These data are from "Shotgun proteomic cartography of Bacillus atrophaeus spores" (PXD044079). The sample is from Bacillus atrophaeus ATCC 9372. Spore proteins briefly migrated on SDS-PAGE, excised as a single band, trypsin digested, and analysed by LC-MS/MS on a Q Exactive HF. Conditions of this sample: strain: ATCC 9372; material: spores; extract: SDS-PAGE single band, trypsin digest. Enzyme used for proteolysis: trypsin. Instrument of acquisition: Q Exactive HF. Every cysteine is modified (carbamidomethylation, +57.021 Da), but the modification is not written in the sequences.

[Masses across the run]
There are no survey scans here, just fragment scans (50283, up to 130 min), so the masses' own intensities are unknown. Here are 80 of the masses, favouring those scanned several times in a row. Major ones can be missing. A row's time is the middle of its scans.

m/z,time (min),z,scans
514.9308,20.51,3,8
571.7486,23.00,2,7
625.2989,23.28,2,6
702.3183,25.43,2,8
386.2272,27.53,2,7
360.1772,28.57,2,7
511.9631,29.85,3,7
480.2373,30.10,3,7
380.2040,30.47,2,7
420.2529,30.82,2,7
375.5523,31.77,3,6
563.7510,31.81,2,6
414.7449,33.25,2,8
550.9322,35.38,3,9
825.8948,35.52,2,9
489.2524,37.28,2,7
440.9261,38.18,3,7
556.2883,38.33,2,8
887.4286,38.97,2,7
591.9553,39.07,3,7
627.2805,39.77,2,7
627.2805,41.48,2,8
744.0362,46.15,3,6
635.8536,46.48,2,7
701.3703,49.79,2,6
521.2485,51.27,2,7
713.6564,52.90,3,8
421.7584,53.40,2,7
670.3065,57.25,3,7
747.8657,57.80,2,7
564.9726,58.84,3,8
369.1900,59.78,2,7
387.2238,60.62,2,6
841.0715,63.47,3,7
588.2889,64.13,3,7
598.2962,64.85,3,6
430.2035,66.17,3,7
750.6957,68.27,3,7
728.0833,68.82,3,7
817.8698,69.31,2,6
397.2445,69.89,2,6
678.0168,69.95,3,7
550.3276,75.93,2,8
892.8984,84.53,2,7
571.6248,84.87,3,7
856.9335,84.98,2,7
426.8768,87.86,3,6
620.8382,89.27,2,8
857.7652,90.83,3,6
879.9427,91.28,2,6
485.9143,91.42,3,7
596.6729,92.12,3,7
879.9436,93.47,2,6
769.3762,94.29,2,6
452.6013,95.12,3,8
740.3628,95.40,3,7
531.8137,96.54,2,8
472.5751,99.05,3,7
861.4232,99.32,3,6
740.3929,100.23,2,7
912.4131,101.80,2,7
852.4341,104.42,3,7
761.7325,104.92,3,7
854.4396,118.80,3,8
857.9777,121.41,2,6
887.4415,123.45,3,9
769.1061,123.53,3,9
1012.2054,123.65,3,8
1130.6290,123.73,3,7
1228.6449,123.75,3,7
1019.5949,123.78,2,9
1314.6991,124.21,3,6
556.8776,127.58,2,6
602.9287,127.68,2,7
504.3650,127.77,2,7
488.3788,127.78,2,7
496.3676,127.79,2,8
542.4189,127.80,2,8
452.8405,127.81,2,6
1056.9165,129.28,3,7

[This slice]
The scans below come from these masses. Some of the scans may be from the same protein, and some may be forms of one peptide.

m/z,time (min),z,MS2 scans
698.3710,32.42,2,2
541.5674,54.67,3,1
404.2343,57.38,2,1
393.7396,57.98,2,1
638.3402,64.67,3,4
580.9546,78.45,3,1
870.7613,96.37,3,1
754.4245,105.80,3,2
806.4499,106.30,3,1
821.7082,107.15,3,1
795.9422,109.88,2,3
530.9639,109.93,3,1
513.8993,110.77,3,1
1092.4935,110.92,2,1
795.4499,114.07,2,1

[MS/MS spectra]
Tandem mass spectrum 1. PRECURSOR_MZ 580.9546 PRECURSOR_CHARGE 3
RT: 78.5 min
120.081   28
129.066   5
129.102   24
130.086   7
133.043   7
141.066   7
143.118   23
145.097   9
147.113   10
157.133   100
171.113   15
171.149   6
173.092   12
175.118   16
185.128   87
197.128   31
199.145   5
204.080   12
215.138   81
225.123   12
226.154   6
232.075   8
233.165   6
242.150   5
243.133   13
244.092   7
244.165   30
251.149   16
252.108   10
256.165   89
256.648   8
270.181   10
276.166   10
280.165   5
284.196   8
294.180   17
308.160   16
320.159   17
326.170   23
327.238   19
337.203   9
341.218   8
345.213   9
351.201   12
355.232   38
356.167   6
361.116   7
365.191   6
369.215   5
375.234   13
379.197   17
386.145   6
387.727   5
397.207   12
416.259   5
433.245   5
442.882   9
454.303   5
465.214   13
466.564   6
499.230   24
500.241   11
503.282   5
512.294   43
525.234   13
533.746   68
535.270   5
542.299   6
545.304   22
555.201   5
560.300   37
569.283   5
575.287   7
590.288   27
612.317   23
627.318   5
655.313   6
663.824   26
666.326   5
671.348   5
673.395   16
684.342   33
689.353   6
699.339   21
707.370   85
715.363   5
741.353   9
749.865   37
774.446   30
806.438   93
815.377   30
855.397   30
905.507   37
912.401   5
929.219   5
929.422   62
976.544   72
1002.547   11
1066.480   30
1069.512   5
Matched peaks: none
Candidate peptides: unassigned
Part of the spectrum fits: AIAVVFGASTPK (2+, m/z 580.84): y1 147.113, b2 185.128, y2 244.165, b3 256.165, y3 345.213, b4 355.232, b5 454.303, y5 503.282, y6 560.300, y7 707.370, y8 806.438, y9 905.507, y10 976.544

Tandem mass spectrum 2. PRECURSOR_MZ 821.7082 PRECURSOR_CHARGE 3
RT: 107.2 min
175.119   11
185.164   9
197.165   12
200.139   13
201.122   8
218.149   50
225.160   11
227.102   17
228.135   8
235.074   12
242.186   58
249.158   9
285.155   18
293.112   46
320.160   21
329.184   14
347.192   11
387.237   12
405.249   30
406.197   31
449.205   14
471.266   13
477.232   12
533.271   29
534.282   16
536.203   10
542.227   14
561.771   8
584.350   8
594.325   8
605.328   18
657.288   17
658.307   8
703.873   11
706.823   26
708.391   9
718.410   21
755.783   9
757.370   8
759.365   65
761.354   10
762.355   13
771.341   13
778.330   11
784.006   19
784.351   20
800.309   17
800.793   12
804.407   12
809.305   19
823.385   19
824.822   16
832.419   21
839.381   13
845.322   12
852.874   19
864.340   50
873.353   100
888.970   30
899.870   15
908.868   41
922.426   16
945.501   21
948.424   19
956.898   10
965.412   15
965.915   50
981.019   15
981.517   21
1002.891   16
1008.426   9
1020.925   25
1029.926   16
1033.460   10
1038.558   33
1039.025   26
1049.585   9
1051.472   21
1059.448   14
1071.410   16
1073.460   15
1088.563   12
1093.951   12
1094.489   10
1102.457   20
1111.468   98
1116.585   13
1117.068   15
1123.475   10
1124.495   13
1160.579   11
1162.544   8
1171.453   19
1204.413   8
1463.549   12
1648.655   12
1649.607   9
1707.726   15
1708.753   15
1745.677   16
Matched peaks:
  218.149 y2
  347.192 y3
  533.271 y4
  759.365 y6
  922.426 y7
  1051.472 y8
  657.288 y10 2+
  1648.655 y13
  824.822 y13 2+
  1745.677 y14
  873.353 y14 2+
  908.868 y15 2+
  965.412 y16 2+
  1029.926 y17 2+
  1111.468 y18 2+
  784.006 y19 3+
  242.186 b2
  405.249 b3
  718.410 b6
  706.823 b12 2+
  771.341 b13 2+
  852.874 b14 2+
  965.915 b16 2+
  1123.475 b18 2+
  200.139 y2-H2O
  201.122 y2-NH3
  329.184 y3-H2O
  1033.460 y8-H2O
  864.340 y14-H2O 2+
  899.870 y15-H2O 2+
  956.898 y16-NH3 2+
  1020.925 y17-H2O 2+
  1102.457 y18-H2O 2+
  225.160 b2-NH3
  387.237 b3-H2O
  227.102 internal PE
  293.112 internal YE
  406.197 internal YEL
  477.232 internal YELA
  542.227 internal PEWE
Candidate peptides:
  LKYELAPPEAFDEYPEWEAK plus a calcium ion in place of two protons (+37.947 Da), site not determined, probability 0.90

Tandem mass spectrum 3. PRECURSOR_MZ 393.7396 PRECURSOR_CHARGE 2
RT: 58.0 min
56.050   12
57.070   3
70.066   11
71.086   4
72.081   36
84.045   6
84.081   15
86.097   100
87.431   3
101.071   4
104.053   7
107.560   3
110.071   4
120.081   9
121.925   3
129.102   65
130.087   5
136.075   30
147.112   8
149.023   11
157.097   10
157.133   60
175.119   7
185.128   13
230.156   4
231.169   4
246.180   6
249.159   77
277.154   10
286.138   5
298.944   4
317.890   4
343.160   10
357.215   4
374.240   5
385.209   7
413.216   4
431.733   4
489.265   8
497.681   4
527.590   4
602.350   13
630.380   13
Matched peaks:
  147.112 y1
  374.240 y3
  489.265 y4
  602.350 y5
  185.128 b2
  129.102 y1-H2O
  130.087 y1-NH3
  357.215 y3-NH3
  157.133 a2
  343.160 internal IDN
  84.081 immonium K-NH3
  86.097 immonium L/I
Candidate peptides:
  AIIDNLK, probability 0.90

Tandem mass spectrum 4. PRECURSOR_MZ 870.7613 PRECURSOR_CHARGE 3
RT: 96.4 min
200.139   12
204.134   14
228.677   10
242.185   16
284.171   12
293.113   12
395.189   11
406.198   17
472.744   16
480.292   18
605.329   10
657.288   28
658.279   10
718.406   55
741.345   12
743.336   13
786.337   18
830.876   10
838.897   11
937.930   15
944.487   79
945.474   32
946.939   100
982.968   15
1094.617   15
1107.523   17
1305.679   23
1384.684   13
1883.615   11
Matched peaks:
  204.134 y2
  944.487 y8
  472.744 y8 2+
  242.185 b2
  718.406 b6
  946.939 b16 2+
  741.345 y12-NH3 2+
  937.930 b16-H2O 2+
  200.139 internal AK
  293.113 internal YE
  395.189 internal APPE
  406.198 internal YEL
  657.288 internal PPEAFD
Candidate peptides:
  LKYELAPPEAFDEYPEWEAKGK, probability 0.60

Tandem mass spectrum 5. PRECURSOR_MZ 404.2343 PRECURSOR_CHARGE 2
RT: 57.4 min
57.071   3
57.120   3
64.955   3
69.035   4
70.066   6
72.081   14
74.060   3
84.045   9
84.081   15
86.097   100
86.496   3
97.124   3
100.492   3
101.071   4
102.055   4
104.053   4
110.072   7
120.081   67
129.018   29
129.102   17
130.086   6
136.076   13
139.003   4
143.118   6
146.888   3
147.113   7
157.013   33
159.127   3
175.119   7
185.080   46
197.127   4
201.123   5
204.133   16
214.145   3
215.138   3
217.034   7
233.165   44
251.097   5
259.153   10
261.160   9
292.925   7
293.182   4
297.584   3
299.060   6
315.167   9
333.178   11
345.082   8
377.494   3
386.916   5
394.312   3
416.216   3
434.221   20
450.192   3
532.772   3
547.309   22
Matched peaks:
  147.113 y1
  204.133 y2
  333.178 y3
  434.221 y4
  547.309 y5
  261.160 b2
  129.102 y1-H2O
  130.086 y1-NH3
  315.167 y3-H2O
  416.216 y4-H2O
  233.165 a2
  197.127 internal IT-H2O
  215.138 internal IT
  74.060 immonium T
  84.045 immonium E-H2O
  84.081 immonium K-NH3
  86.097 immonium L/I
  102.055 immonium E
  120.081 immonium F
Candidate peptides:
  LFITEGK, probability 0.99

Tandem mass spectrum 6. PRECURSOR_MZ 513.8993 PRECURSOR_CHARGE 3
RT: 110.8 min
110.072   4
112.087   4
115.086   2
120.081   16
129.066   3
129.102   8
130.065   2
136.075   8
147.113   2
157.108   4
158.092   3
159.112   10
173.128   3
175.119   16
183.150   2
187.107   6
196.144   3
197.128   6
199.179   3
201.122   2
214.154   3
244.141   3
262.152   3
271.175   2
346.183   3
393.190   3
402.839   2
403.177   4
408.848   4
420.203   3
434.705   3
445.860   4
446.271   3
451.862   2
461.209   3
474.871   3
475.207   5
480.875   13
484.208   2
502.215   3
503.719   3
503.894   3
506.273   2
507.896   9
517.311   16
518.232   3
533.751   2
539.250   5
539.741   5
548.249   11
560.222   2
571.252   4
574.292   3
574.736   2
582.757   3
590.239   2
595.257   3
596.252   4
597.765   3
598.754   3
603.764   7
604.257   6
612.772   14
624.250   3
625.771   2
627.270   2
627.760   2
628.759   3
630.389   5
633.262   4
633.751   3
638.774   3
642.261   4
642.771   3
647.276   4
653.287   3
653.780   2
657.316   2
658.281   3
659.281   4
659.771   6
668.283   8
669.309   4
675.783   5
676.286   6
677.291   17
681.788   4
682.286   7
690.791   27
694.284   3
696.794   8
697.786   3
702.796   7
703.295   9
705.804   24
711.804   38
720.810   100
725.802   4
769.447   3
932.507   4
Matched peaks: none
Candidate peptides: unidentified

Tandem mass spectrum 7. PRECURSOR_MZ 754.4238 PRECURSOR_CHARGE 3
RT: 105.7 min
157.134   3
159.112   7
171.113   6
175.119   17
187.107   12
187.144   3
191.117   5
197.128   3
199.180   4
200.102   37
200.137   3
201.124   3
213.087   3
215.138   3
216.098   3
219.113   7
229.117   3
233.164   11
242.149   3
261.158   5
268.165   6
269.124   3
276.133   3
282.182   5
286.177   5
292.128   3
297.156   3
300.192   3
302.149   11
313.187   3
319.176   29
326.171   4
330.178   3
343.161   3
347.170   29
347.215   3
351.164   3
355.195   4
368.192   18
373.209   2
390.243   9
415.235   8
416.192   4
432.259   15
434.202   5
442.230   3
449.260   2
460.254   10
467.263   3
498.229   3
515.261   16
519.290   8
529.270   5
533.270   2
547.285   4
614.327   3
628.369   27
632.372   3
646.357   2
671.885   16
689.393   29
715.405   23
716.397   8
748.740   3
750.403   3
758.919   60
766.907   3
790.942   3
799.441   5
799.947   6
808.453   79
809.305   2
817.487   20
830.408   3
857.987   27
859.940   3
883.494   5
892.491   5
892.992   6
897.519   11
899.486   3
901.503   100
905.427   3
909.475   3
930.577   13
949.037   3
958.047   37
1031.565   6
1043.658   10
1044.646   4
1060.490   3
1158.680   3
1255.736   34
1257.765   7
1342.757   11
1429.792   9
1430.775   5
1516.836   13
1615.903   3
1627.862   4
Matched peaks:
  175.119 y1
  390.243 y3
  519.290 y4
  632.372 y5
  689.393 y6
  817.487 y7
  930.577 y8
  1043.658 y9
  1158.680 y10
  1255.736 y11
  628.369 y11 2+
  1342.757 y12
  671.885 y12 2+
  1429.792 y13
  715.405 y13 2+
  1516.836 y14
  758.919 y14 2+
  1615.903 y15
  808.453 y15 2+
  857.987 y16 2+
  901.503 y17 2+
  958.047 y18 2+
  1031.565 y19 2+
  200.102 b3
  347.170 b4
  460.254 b5
  547.285 b6
  646.357 b7
  750.403 y14-NH3 2+
  799.441 y15-H2O 2+
  799.947 y15-NH3 2+
  892.491 y17-H2O 2+
  892.992 y17-NH3 2+
  949.037 y18-H2O 2+
  529.270 b6-H2O
  319.176 a4
  432.259 a5
  748.740 precursor-NH3 3+
  159.112 internal SV-CO
  171.113 internal GI
  187.107 internal SV
  191.117 internal AF-CO
  201.124 internal IS
  213.087 internal PD
  219.113 internal AF
  229.117 internal DL
  233.164 internal FI-CO
  261.158 internal FI
  268.165 internal SVV-H2O
  282.182 internal ISV-H2O
  286.177 internal SVV
  300.192 internal ISV
  326.171 internal PDL
  373.209 internal SVVS
Candidate peptides:
  GAAFISVVSSSPDLLKGIESKR, probability 0.99

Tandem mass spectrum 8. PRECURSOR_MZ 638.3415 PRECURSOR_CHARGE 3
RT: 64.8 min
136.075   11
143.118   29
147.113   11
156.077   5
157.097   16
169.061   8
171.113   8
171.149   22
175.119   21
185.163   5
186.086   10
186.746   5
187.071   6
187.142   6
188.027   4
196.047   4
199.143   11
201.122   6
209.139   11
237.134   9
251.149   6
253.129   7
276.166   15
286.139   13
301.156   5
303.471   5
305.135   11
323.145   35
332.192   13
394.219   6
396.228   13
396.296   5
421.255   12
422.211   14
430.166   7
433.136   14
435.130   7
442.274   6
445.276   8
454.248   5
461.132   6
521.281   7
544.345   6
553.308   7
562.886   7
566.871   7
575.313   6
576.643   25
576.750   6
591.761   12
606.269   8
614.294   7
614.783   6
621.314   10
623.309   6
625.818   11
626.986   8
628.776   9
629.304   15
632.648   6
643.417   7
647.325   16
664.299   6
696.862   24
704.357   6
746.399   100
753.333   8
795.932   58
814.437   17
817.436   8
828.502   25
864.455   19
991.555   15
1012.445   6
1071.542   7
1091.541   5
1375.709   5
Matched peaks:
  175.119 y1
  421.255 y3
  396.228 y6 2+
  647.325 y11 2+
  696.862 y12 2+
  746.399 y13 2+
  795.932 y14 2+
  864.455 y15 2+
  576.643 y15 3+
  186.086 b2
  323.145 b3
  422.211 b4
  521.281 b5
  1091.541 y9-NH3
  169.061 b2-NH3
  305.135 b3-H2O
  394.219 a4
Candidate peptides:
  GQHVVVNASTEVRDFVR, probability 0.90

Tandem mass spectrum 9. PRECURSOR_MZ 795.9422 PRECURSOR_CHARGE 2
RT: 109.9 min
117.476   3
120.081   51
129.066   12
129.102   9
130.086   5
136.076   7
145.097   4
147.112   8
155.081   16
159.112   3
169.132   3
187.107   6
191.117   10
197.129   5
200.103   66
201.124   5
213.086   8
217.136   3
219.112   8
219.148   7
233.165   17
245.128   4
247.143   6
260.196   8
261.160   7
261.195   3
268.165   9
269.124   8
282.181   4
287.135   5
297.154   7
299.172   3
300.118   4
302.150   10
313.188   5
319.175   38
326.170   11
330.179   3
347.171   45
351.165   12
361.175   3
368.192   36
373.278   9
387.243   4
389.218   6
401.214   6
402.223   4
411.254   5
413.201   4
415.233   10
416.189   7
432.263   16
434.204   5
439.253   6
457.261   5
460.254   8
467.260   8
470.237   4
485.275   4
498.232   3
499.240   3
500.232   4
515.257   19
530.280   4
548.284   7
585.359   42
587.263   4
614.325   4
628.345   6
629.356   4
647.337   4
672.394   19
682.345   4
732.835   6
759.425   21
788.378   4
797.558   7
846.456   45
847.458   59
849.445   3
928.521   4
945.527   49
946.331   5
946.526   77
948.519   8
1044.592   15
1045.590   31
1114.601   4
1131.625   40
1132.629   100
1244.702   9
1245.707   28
Compared with scan 7, this peptide measures about 670.38 Da lighter. Recurring here: that scan's b3, b4 and b5. Shifted by that mass: that scan's y7 to 147.112 (y1 here), y8 to 260.196 (y2 here), y9 to 373.278 (y3 here), y11 to 585.359 (y5 here), y12 to 672.394 (y6 here).
Matched peaks:
  147.112 y1
  260.196 y2
  373.278 y3
  585.359 y5
  672.394 y6
  759.425 y7
  846.456 y8
  945.527 y9
  1044.592 y10
  1131.625 y11
  1244.702 y12
  129.066 b2
  200.103 b3
  347.171 b4
  460.254 b5
  129.102 y1-H2O
  130.086 y1-NH3
  1114.601 y11-NH3
  628.345 b7-H2O
  319.175 a4
  432.263 a5
  300.118 internal SPD
  326.170 internal PDL
  413.201 internal SPDL
  439.253 internal PDLL
  120.081 immonium F
Candidate peptides:
  GAAFISVVSSSPDLLK, probability 0.99

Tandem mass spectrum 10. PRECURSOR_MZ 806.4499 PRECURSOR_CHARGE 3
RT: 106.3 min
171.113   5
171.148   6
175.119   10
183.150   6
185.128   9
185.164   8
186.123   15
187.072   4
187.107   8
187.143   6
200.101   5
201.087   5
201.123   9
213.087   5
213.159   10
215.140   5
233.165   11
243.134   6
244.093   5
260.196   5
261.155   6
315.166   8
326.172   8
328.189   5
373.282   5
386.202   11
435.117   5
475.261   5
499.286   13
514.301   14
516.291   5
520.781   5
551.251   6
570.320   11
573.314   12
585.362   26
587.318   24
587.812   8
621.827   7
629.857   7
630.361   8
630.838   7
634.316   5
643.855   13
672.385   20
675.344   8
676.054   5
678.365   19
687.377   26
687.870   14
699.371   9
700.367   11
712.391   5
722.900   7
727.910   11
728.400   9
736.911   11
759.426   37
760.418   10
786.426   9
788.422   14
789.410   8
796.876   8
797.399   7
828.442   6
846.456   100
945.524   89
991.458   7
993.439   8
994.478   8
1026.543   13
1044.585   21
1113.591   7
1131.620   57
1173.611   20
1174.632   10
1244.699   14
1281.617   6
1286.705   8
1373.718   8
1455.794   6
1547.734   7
Against scan 9, this peptide measures about 826.46 Da heavier. The peaks in common include that scan's y5, y6, y7, y8, y9, y10, y11 and y12. Shifted by that mass: that scan's b3 to 1026.543 (b11 here), b4 to 1173.611 (b12 here), b5 to 1286.705 (b13 here).
Matched peaks:
  260.196 y2
  373.282 y3
  187.143 y3 2+
  585.362 y5
  672.385 y6
  759.426 y7
  846.456 y8
  945.524 y9
  1044.585 y10
  1131.620 y11
  1244.699 y12
  186.123 b2
  315.166 b3
  386.202 b4
  499.286 b5
  570.320 b6
  699.371 b7
  1026.543 b11
  1173.611 b12
  587.318 b12 2+
  1286.705 b13
  643.855 b13 2+
  1373.718 b14
  687.377 b14 2+
  736.911 b15 2+
  328.189 y6-NH3 2+
  828.442 y8-H2O
  687.870 y13-NH3 2+
  722.900 y14-H2O 2+
  678.365 b14-H2O 2+
  1455.794 b15-NH3
  727.910 b15-H2O 2+
  728.400 b15-NH3 2+
  185.128 internal AL
  187.107 internal SV
  200.101 internal GAA
  201.087 internal EA
  201.123 internal IS
  213.087 internal PD
  326.172 internal PDL
Candidate peptides:
  GKEALAEKGAAFISVVSSSPDLLK, probability 0.99

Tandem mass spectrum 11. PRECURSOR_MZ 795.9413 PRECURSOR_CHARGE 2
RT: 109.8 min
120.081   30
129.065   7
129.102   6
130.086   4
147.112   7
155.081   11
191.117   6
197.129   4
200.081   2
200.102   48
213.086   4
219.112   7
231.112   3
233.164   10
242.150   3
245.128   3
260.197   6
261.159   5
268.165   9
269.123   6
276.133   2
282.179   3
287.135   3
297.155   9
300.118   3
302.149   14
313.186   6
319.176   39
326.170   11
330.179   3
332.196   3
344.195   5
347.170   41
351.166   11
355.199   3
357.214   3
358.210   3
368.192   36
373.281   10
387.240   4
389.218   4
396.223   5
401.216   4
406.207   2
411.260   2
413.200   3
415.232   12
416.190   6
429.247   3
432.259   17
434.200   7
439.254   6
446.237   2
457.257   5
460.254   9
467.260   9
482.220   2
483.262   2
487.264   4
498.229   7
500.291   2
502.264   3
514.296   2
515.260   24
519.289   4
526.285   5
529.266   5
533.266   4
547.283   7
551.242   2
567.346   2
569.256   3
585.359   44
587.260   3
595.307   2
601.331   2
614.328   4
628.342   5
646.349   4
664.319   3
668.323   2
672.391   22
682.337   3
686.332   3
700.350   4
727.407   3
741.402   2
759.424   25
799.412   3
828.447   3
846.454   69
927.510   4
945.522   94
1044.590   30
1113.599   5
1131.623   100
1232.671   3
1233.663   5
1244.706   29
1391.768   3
Same precursor as scan 9 and at about the same time. Shared peaks include scan 9's y5, y6, y7, y8, y9, y10, y11 and y12.
Matched peaks:
  147.112 y1
  260.197 y2
  373.281 y3
  585.359 y5
  672.391 y6
  759.424 y7
  846.454 y8
  945.522 y9
  1044.590 y10
  1131.623 y11
  1244.706 y12
  1391.768 y13
  129.065 b2
  200.102 b3
  347.170 b4
  460.254 b5
  547.283 b6
  646.349 b7
  129.102 y1-H2O
  130.086 y1-NH3
  567.346 y5-H2O
  828.447 y8-H2O
  927.510 y9-H2O
  628.342 b7-H2O
  727.407 b8-H2O
  319.176 a4
  432.259 a5
  519.289 a6
  191.117 internal AF-CO
  213.086 internal PD
  219.112 internal AF
  233.164 internal FI-CO
  261.159 internal FI
  300.118 internal SPD
  326.170 internal PDL
  332.196 internal AFI
  413.200 internal SPDL
  439.254 internal PDLL
  120.081 immonium F
Candidate peptides:
  GAAFISVVSSSPDLLK, probability 0.99

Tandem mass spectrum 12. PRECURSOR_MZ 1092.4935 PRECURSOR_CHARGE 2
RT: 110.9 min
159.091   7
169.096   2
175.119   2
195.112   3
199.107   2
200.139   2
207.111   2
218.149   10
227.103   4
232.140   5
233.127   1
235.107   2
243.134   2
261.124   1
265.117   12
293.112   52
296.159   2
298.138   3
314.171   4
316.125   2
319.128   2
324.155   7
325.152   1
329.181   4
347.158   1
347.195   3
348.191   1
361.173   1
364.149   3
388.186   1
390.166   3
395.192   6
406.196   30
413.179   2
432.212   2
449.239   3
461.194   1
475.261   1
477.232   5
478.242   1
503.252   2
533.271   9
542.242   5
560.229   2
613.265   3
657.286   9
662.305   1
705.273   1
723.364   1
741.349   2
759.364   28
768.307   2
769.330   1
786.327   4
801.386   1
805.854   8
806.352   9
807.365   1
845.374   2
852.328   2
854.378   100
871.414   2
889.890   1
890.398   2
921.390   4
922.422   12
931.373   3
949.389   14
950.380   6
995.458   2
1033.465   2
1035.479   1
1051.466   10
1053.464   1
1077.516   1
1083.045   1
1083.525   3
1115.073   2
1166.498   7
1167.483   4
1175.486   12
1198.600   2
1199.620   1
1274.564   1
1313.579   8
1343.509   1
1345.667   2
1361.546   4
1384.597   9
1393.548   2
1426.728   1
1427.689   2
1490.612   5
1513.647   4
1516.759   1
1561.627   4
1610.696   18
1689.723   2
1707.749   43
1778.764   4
Relative to scan 2, the neutral mass is about 279.13 Da lighter. Recurring here: scan 2's y2, y3, y4, y6, y7, y8 and y10 2+.
Matched peaks:
  218.149 y2
  347.195 y3
  533.271 y4
  662.305 y5
  759.364 y6
  922.422 y7
  1051.466 y8
  1166.498 y9
  1313.579 y10
  657.286 y10 2+
  1384.597 y11
  1513.647 y12
  1610.696 y13
  805.854 y13 2+
  1707.749 y14
  854.378 y14 2+
  1778.764 y15
  889.890 y15 2+
  293.112 b2
  406.196 b3
  477.232 b4
  871.414 b8
  200.139 y2-H2O
  329.181 y3-H2O
  741.349 y6-H2O
  1033.465 y8-H2O
  1689.723 y14-H2O
  845.374 y14-H2O 2+
  388.186 b3-H2O
  265.117 a2
  449.239 a4
  169.096 internal AP
  195.112 internal PP
  199.107 internal PE-CO
  227.103 internal PE
  233.127 internal YP-CO
  243.134 internal EL
  261.124 internal YP
  296.159 internal ELA-H2O
  298.138 internal PEA
  314.171 internal ELA
  324.155 internal PPE
  390.166 internal EYP
  395.192 internal APPE
  413.179 internal PEW
  560.229 internal PEAFD
  159.091 immonium W
  806.352 y13 2+ M+1
  890.398 y15 2+ M+1
Candidate peptides:
  YELAPPEAFDEYPEWEAK, probability 0.99

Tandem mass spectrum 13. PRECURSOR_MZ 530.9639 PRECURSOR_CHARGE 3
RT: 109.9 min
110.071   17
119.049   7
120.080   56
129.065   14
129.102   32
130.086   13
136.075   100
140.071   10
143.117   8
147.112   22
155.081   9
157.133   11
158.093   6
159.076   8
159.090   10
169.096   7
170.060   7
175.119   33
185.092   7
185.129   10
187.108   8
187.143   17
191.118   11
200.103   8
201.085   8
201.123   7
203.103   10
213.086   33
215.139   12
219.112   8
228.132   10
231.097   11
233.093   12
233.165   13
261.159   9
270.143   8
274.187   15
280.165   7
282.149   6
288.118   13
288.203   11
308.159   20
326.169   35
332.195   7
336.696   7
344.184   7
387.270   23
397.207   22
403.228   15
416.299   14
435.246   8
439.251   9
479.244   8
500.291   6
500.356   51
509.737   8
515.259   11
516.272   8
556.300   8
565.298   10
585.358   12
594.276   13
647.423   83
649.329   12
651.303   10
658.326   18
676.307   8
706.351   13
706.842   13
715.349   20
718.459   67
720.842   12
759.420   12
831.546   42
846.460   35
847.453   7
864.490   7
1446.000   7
The same neutral mass as scan 9, in a different charge state and at about the same time. Shared peaks include scan 9's b2, b3, y1, y5, y7 and y8.
Matched peaks:
  147.112 y1
  187.143 y3 2+
  585.358 y5
  336.696 y6 2+
  759.420 y7
  846.460 y8
  129.065 b2
  200.103 b3
  129.102 y1-H2O
  130.086 y1-NH3
  120.080 immonium F
Candidate peptides:
  GAAFISVVSSSPDLLK, probability 0.99
Probable second peptide in the scan: ETLAFLIVR (2+, m/z 531.32): y1 175.119, b2 231.097, y2 274.187, y3 387.270, y4 500.356, y5 647.423, y6 718.459, y7 831.546

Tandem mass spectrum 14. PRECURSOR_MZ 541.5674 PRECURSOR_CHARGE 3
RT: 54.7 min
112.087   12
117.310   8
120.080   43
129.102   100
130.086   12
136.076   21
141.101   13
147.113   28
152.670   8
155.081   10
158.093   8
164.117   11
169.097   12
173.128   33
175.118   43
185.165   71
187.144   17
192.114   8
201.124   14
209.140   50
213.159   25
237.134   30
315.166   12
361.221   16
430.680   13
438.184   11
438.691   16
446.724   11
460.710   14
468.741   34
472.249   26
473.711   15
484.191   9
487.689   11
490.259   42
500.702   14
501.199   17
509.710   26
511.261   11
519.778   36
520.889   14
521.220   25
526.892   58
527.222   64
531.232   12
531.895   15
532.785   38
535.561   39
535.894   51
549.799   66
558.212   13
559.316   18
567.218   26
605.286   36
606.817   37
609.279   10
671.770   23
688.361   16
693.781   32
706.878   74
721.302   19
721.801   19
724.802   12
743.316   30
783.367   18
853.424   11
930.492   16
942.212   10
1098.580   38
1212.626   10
Matched peaks:
  175.118 y1
  361.221 y3
  490.259 y4
  605.286 y5
  693.781 y11 2+
  743.316 y12 2+
  237.134 b2
  509.710 b8 2+
  567.218 b9 2+
  158.093 y1-NH3
  472.249 y4-H2O
  500.702 b8-H2O 2+
  558.212 b9-H2O 2+
  209.140 a2
  535.561 precursor-H2O 3+
  535.894 precursor-NH3 3+
  315.166 internal TVN
  112.087 immonium R-NH3
  501.199 b8-H2O 2+ M+1
Candidate peptides:
  HVTVNWQDDEVSR with a calcium ion in place of two protons (+37.947 Da); the site is not settled, probability 0.90

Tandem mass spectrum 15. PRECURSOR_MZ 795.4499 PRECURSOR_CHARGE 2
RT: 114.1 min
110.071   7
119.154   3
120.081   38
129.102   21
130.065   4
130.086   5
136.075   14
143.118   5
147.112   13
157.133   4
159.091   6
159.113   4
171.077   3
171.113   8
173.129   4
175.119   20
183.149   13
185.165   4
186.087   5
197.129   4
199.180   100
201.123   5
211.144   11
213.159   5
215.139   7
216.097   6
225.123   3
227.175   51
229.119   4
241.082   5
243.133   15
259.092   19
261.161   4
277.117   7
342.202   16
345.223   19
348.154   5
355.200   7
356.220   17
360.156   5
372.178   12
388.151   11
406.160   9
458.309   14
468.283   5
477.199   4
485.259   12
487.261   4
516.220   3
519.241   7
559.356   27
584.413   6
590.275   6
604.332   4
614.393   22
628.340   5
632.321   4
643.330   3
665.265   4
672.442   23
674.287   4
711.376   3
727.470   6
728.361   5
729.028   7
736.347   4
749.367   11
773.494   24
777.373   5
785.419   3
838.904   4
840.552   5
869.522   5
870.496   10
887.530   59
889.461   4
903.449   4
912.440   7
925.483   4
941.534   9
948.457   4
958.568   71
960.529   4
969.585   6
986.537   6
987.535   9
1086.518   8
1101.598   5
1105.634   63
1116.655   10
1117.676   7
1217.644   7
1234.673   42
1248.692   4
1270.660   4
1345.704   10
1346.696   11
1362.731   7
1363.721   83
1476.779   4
Matched peaks:
  175.119 y1
  345.223 y3
  458.309 y4
  559.356 y5
  672.442 y6
  773.494 y7
  887.530 y8
  958.568 y9
  1105.634 y10
  1234.673 y11
  1363.721 y12
  227.175 b2
  356.220 b3
  485.259 b4
  632.321 b5
  869.522 y8-H2O
  870.496 y8-NH3
  941.534 y9-NH3
  1217.644 y11-NH3
  1345.704 y12-H2O
  1346.696 y12-NH3
  199.180 a2
  604.332 a5
  143.118 internal LG-CO
  171.113 internal LG
  186.087 internal AN
  197.129 internal TL-H2O
  215.139 internal TL
  216.097 internal NT
  225.123 internal IE-H2O
  241.082 internal EE-H2O
  243.133 internal IE
  259.092 internal EE
  277.117 internal EF
  348.154 internal EFA
  372.178 internal IEE
  388.151 internal EEF-H2O
  406.160 internal EEF
  477.199 internal EEFA
  519.241 internal IEEF
  120.081 immonium F
Candidate peptides:
  IIEEFANTLTLGLR, probability 0.99

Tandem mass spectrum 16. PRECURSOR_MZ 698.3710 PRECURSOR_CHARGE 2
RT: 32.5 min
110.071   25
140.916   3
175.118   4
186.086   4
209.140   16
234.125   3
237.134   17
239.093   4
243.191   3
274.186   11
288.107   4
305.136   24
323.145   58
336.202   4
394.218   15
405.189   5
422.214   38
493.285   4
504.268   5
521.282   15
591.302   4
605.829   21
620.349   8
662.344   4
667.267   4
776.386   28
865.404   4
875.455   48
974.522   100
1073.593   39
Relative to scan 8, the neutral mass is about 517.28 Da lighter. Shared peaks include that scan's b2, b3, b4, b5 and y1. Moved by the same mass, divided by the ion's charge: scan 8's y15 2+ to 605.829 (y11 2+ here).
Matched peaks:
  175.118 y1
  274.186 y2
  591.302 y5
  662.344 y6
  776.386 y7
  875.455 y8
  974.522 y9
  1073.593 y10
  605.829 y11 2+
  186.086 b2
  323.145 b3
  422.214 b4
  521.282 b5
  620.349 b6
  305.136 b3-H2O
  405.189 b4-NH3
  394.218 a4
  493.285 a5
  209.140 internal HV-CO
  237.134 internal HV
  336.202 internal HVV
  110.071 immonium H
Candidate peptides:
  GQHVVVNASTEVR, probability 0.99

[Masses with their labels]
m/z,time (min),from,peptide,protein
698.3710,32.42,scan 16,GQHVVVNASTEVR,Aminopeptidase (A0ABM5LW09)
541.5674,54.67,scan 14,"HVTVNWQDDEVSR plus a calcium ion in place of two protons (+37.947 Da), site not determined",Aminopeptidase (A0ABM5LW09)
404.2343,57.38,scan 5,LFITEGK,rbsK
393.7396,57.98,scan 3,AIIDNLK,rbsK
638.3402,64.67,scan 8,GQHVVVNASTEVRDFVR,Aminopeptidase (A0ABM5LW09)
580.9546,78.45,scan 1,unlabelled,-
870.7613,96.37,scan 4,LKYELAPPEAFDEYPEWEAKGK (uncertain),"Aminopeptidase (A0ABM5LW09), if the peptide is right"
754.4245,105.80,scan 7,GAAFISVVSSSPDLLKGIESKR,Aminopeptidase (A0ABM5LW09)
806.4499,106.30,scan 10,GKEALAEKGAAFISVVSSSPDLLK,Aminopeptidase (A0ABM5LW09)
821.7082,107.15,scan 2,LKYELAPPEAFDEYPEWEAK with a calcium ion in place of two protons (+37.947 Da); the site is not settled,Aminopeptidase (A0ABM5LW09)
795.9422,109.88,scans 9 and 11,GAAFISVVSSSPDLLK,Aminopeptidase (A0ABM5LW09)
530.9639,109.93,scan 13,GAAFISVVSSSPDLLK,Aminopeptidase (A0ABM5LW09)
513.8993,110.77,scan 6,unlabelled,-
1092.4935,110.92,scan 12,YELAPPEAFDEYPEWEAK,Aminopeptidase (A0ABM5LW09)
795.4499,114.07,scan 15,IIEEFANTLTLGLR,atpB

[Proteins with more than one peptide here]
- Scans 2, 7, 8, 9, 10, 11, 12, 13, 14 and 16: 8 peptides of Aminopeptidase (BATR1942_04990, A0ABM5LW09). These scans cover residues 25-41 and 54-116 of its 410 residues. Scan 4 may belong here too.
- Scans 3 and 5: 2 peptides of Ribokinase (rbsK, A0ABN3ZIC8). These scans cover residues 69-75 and 207-213 of its 293 residues.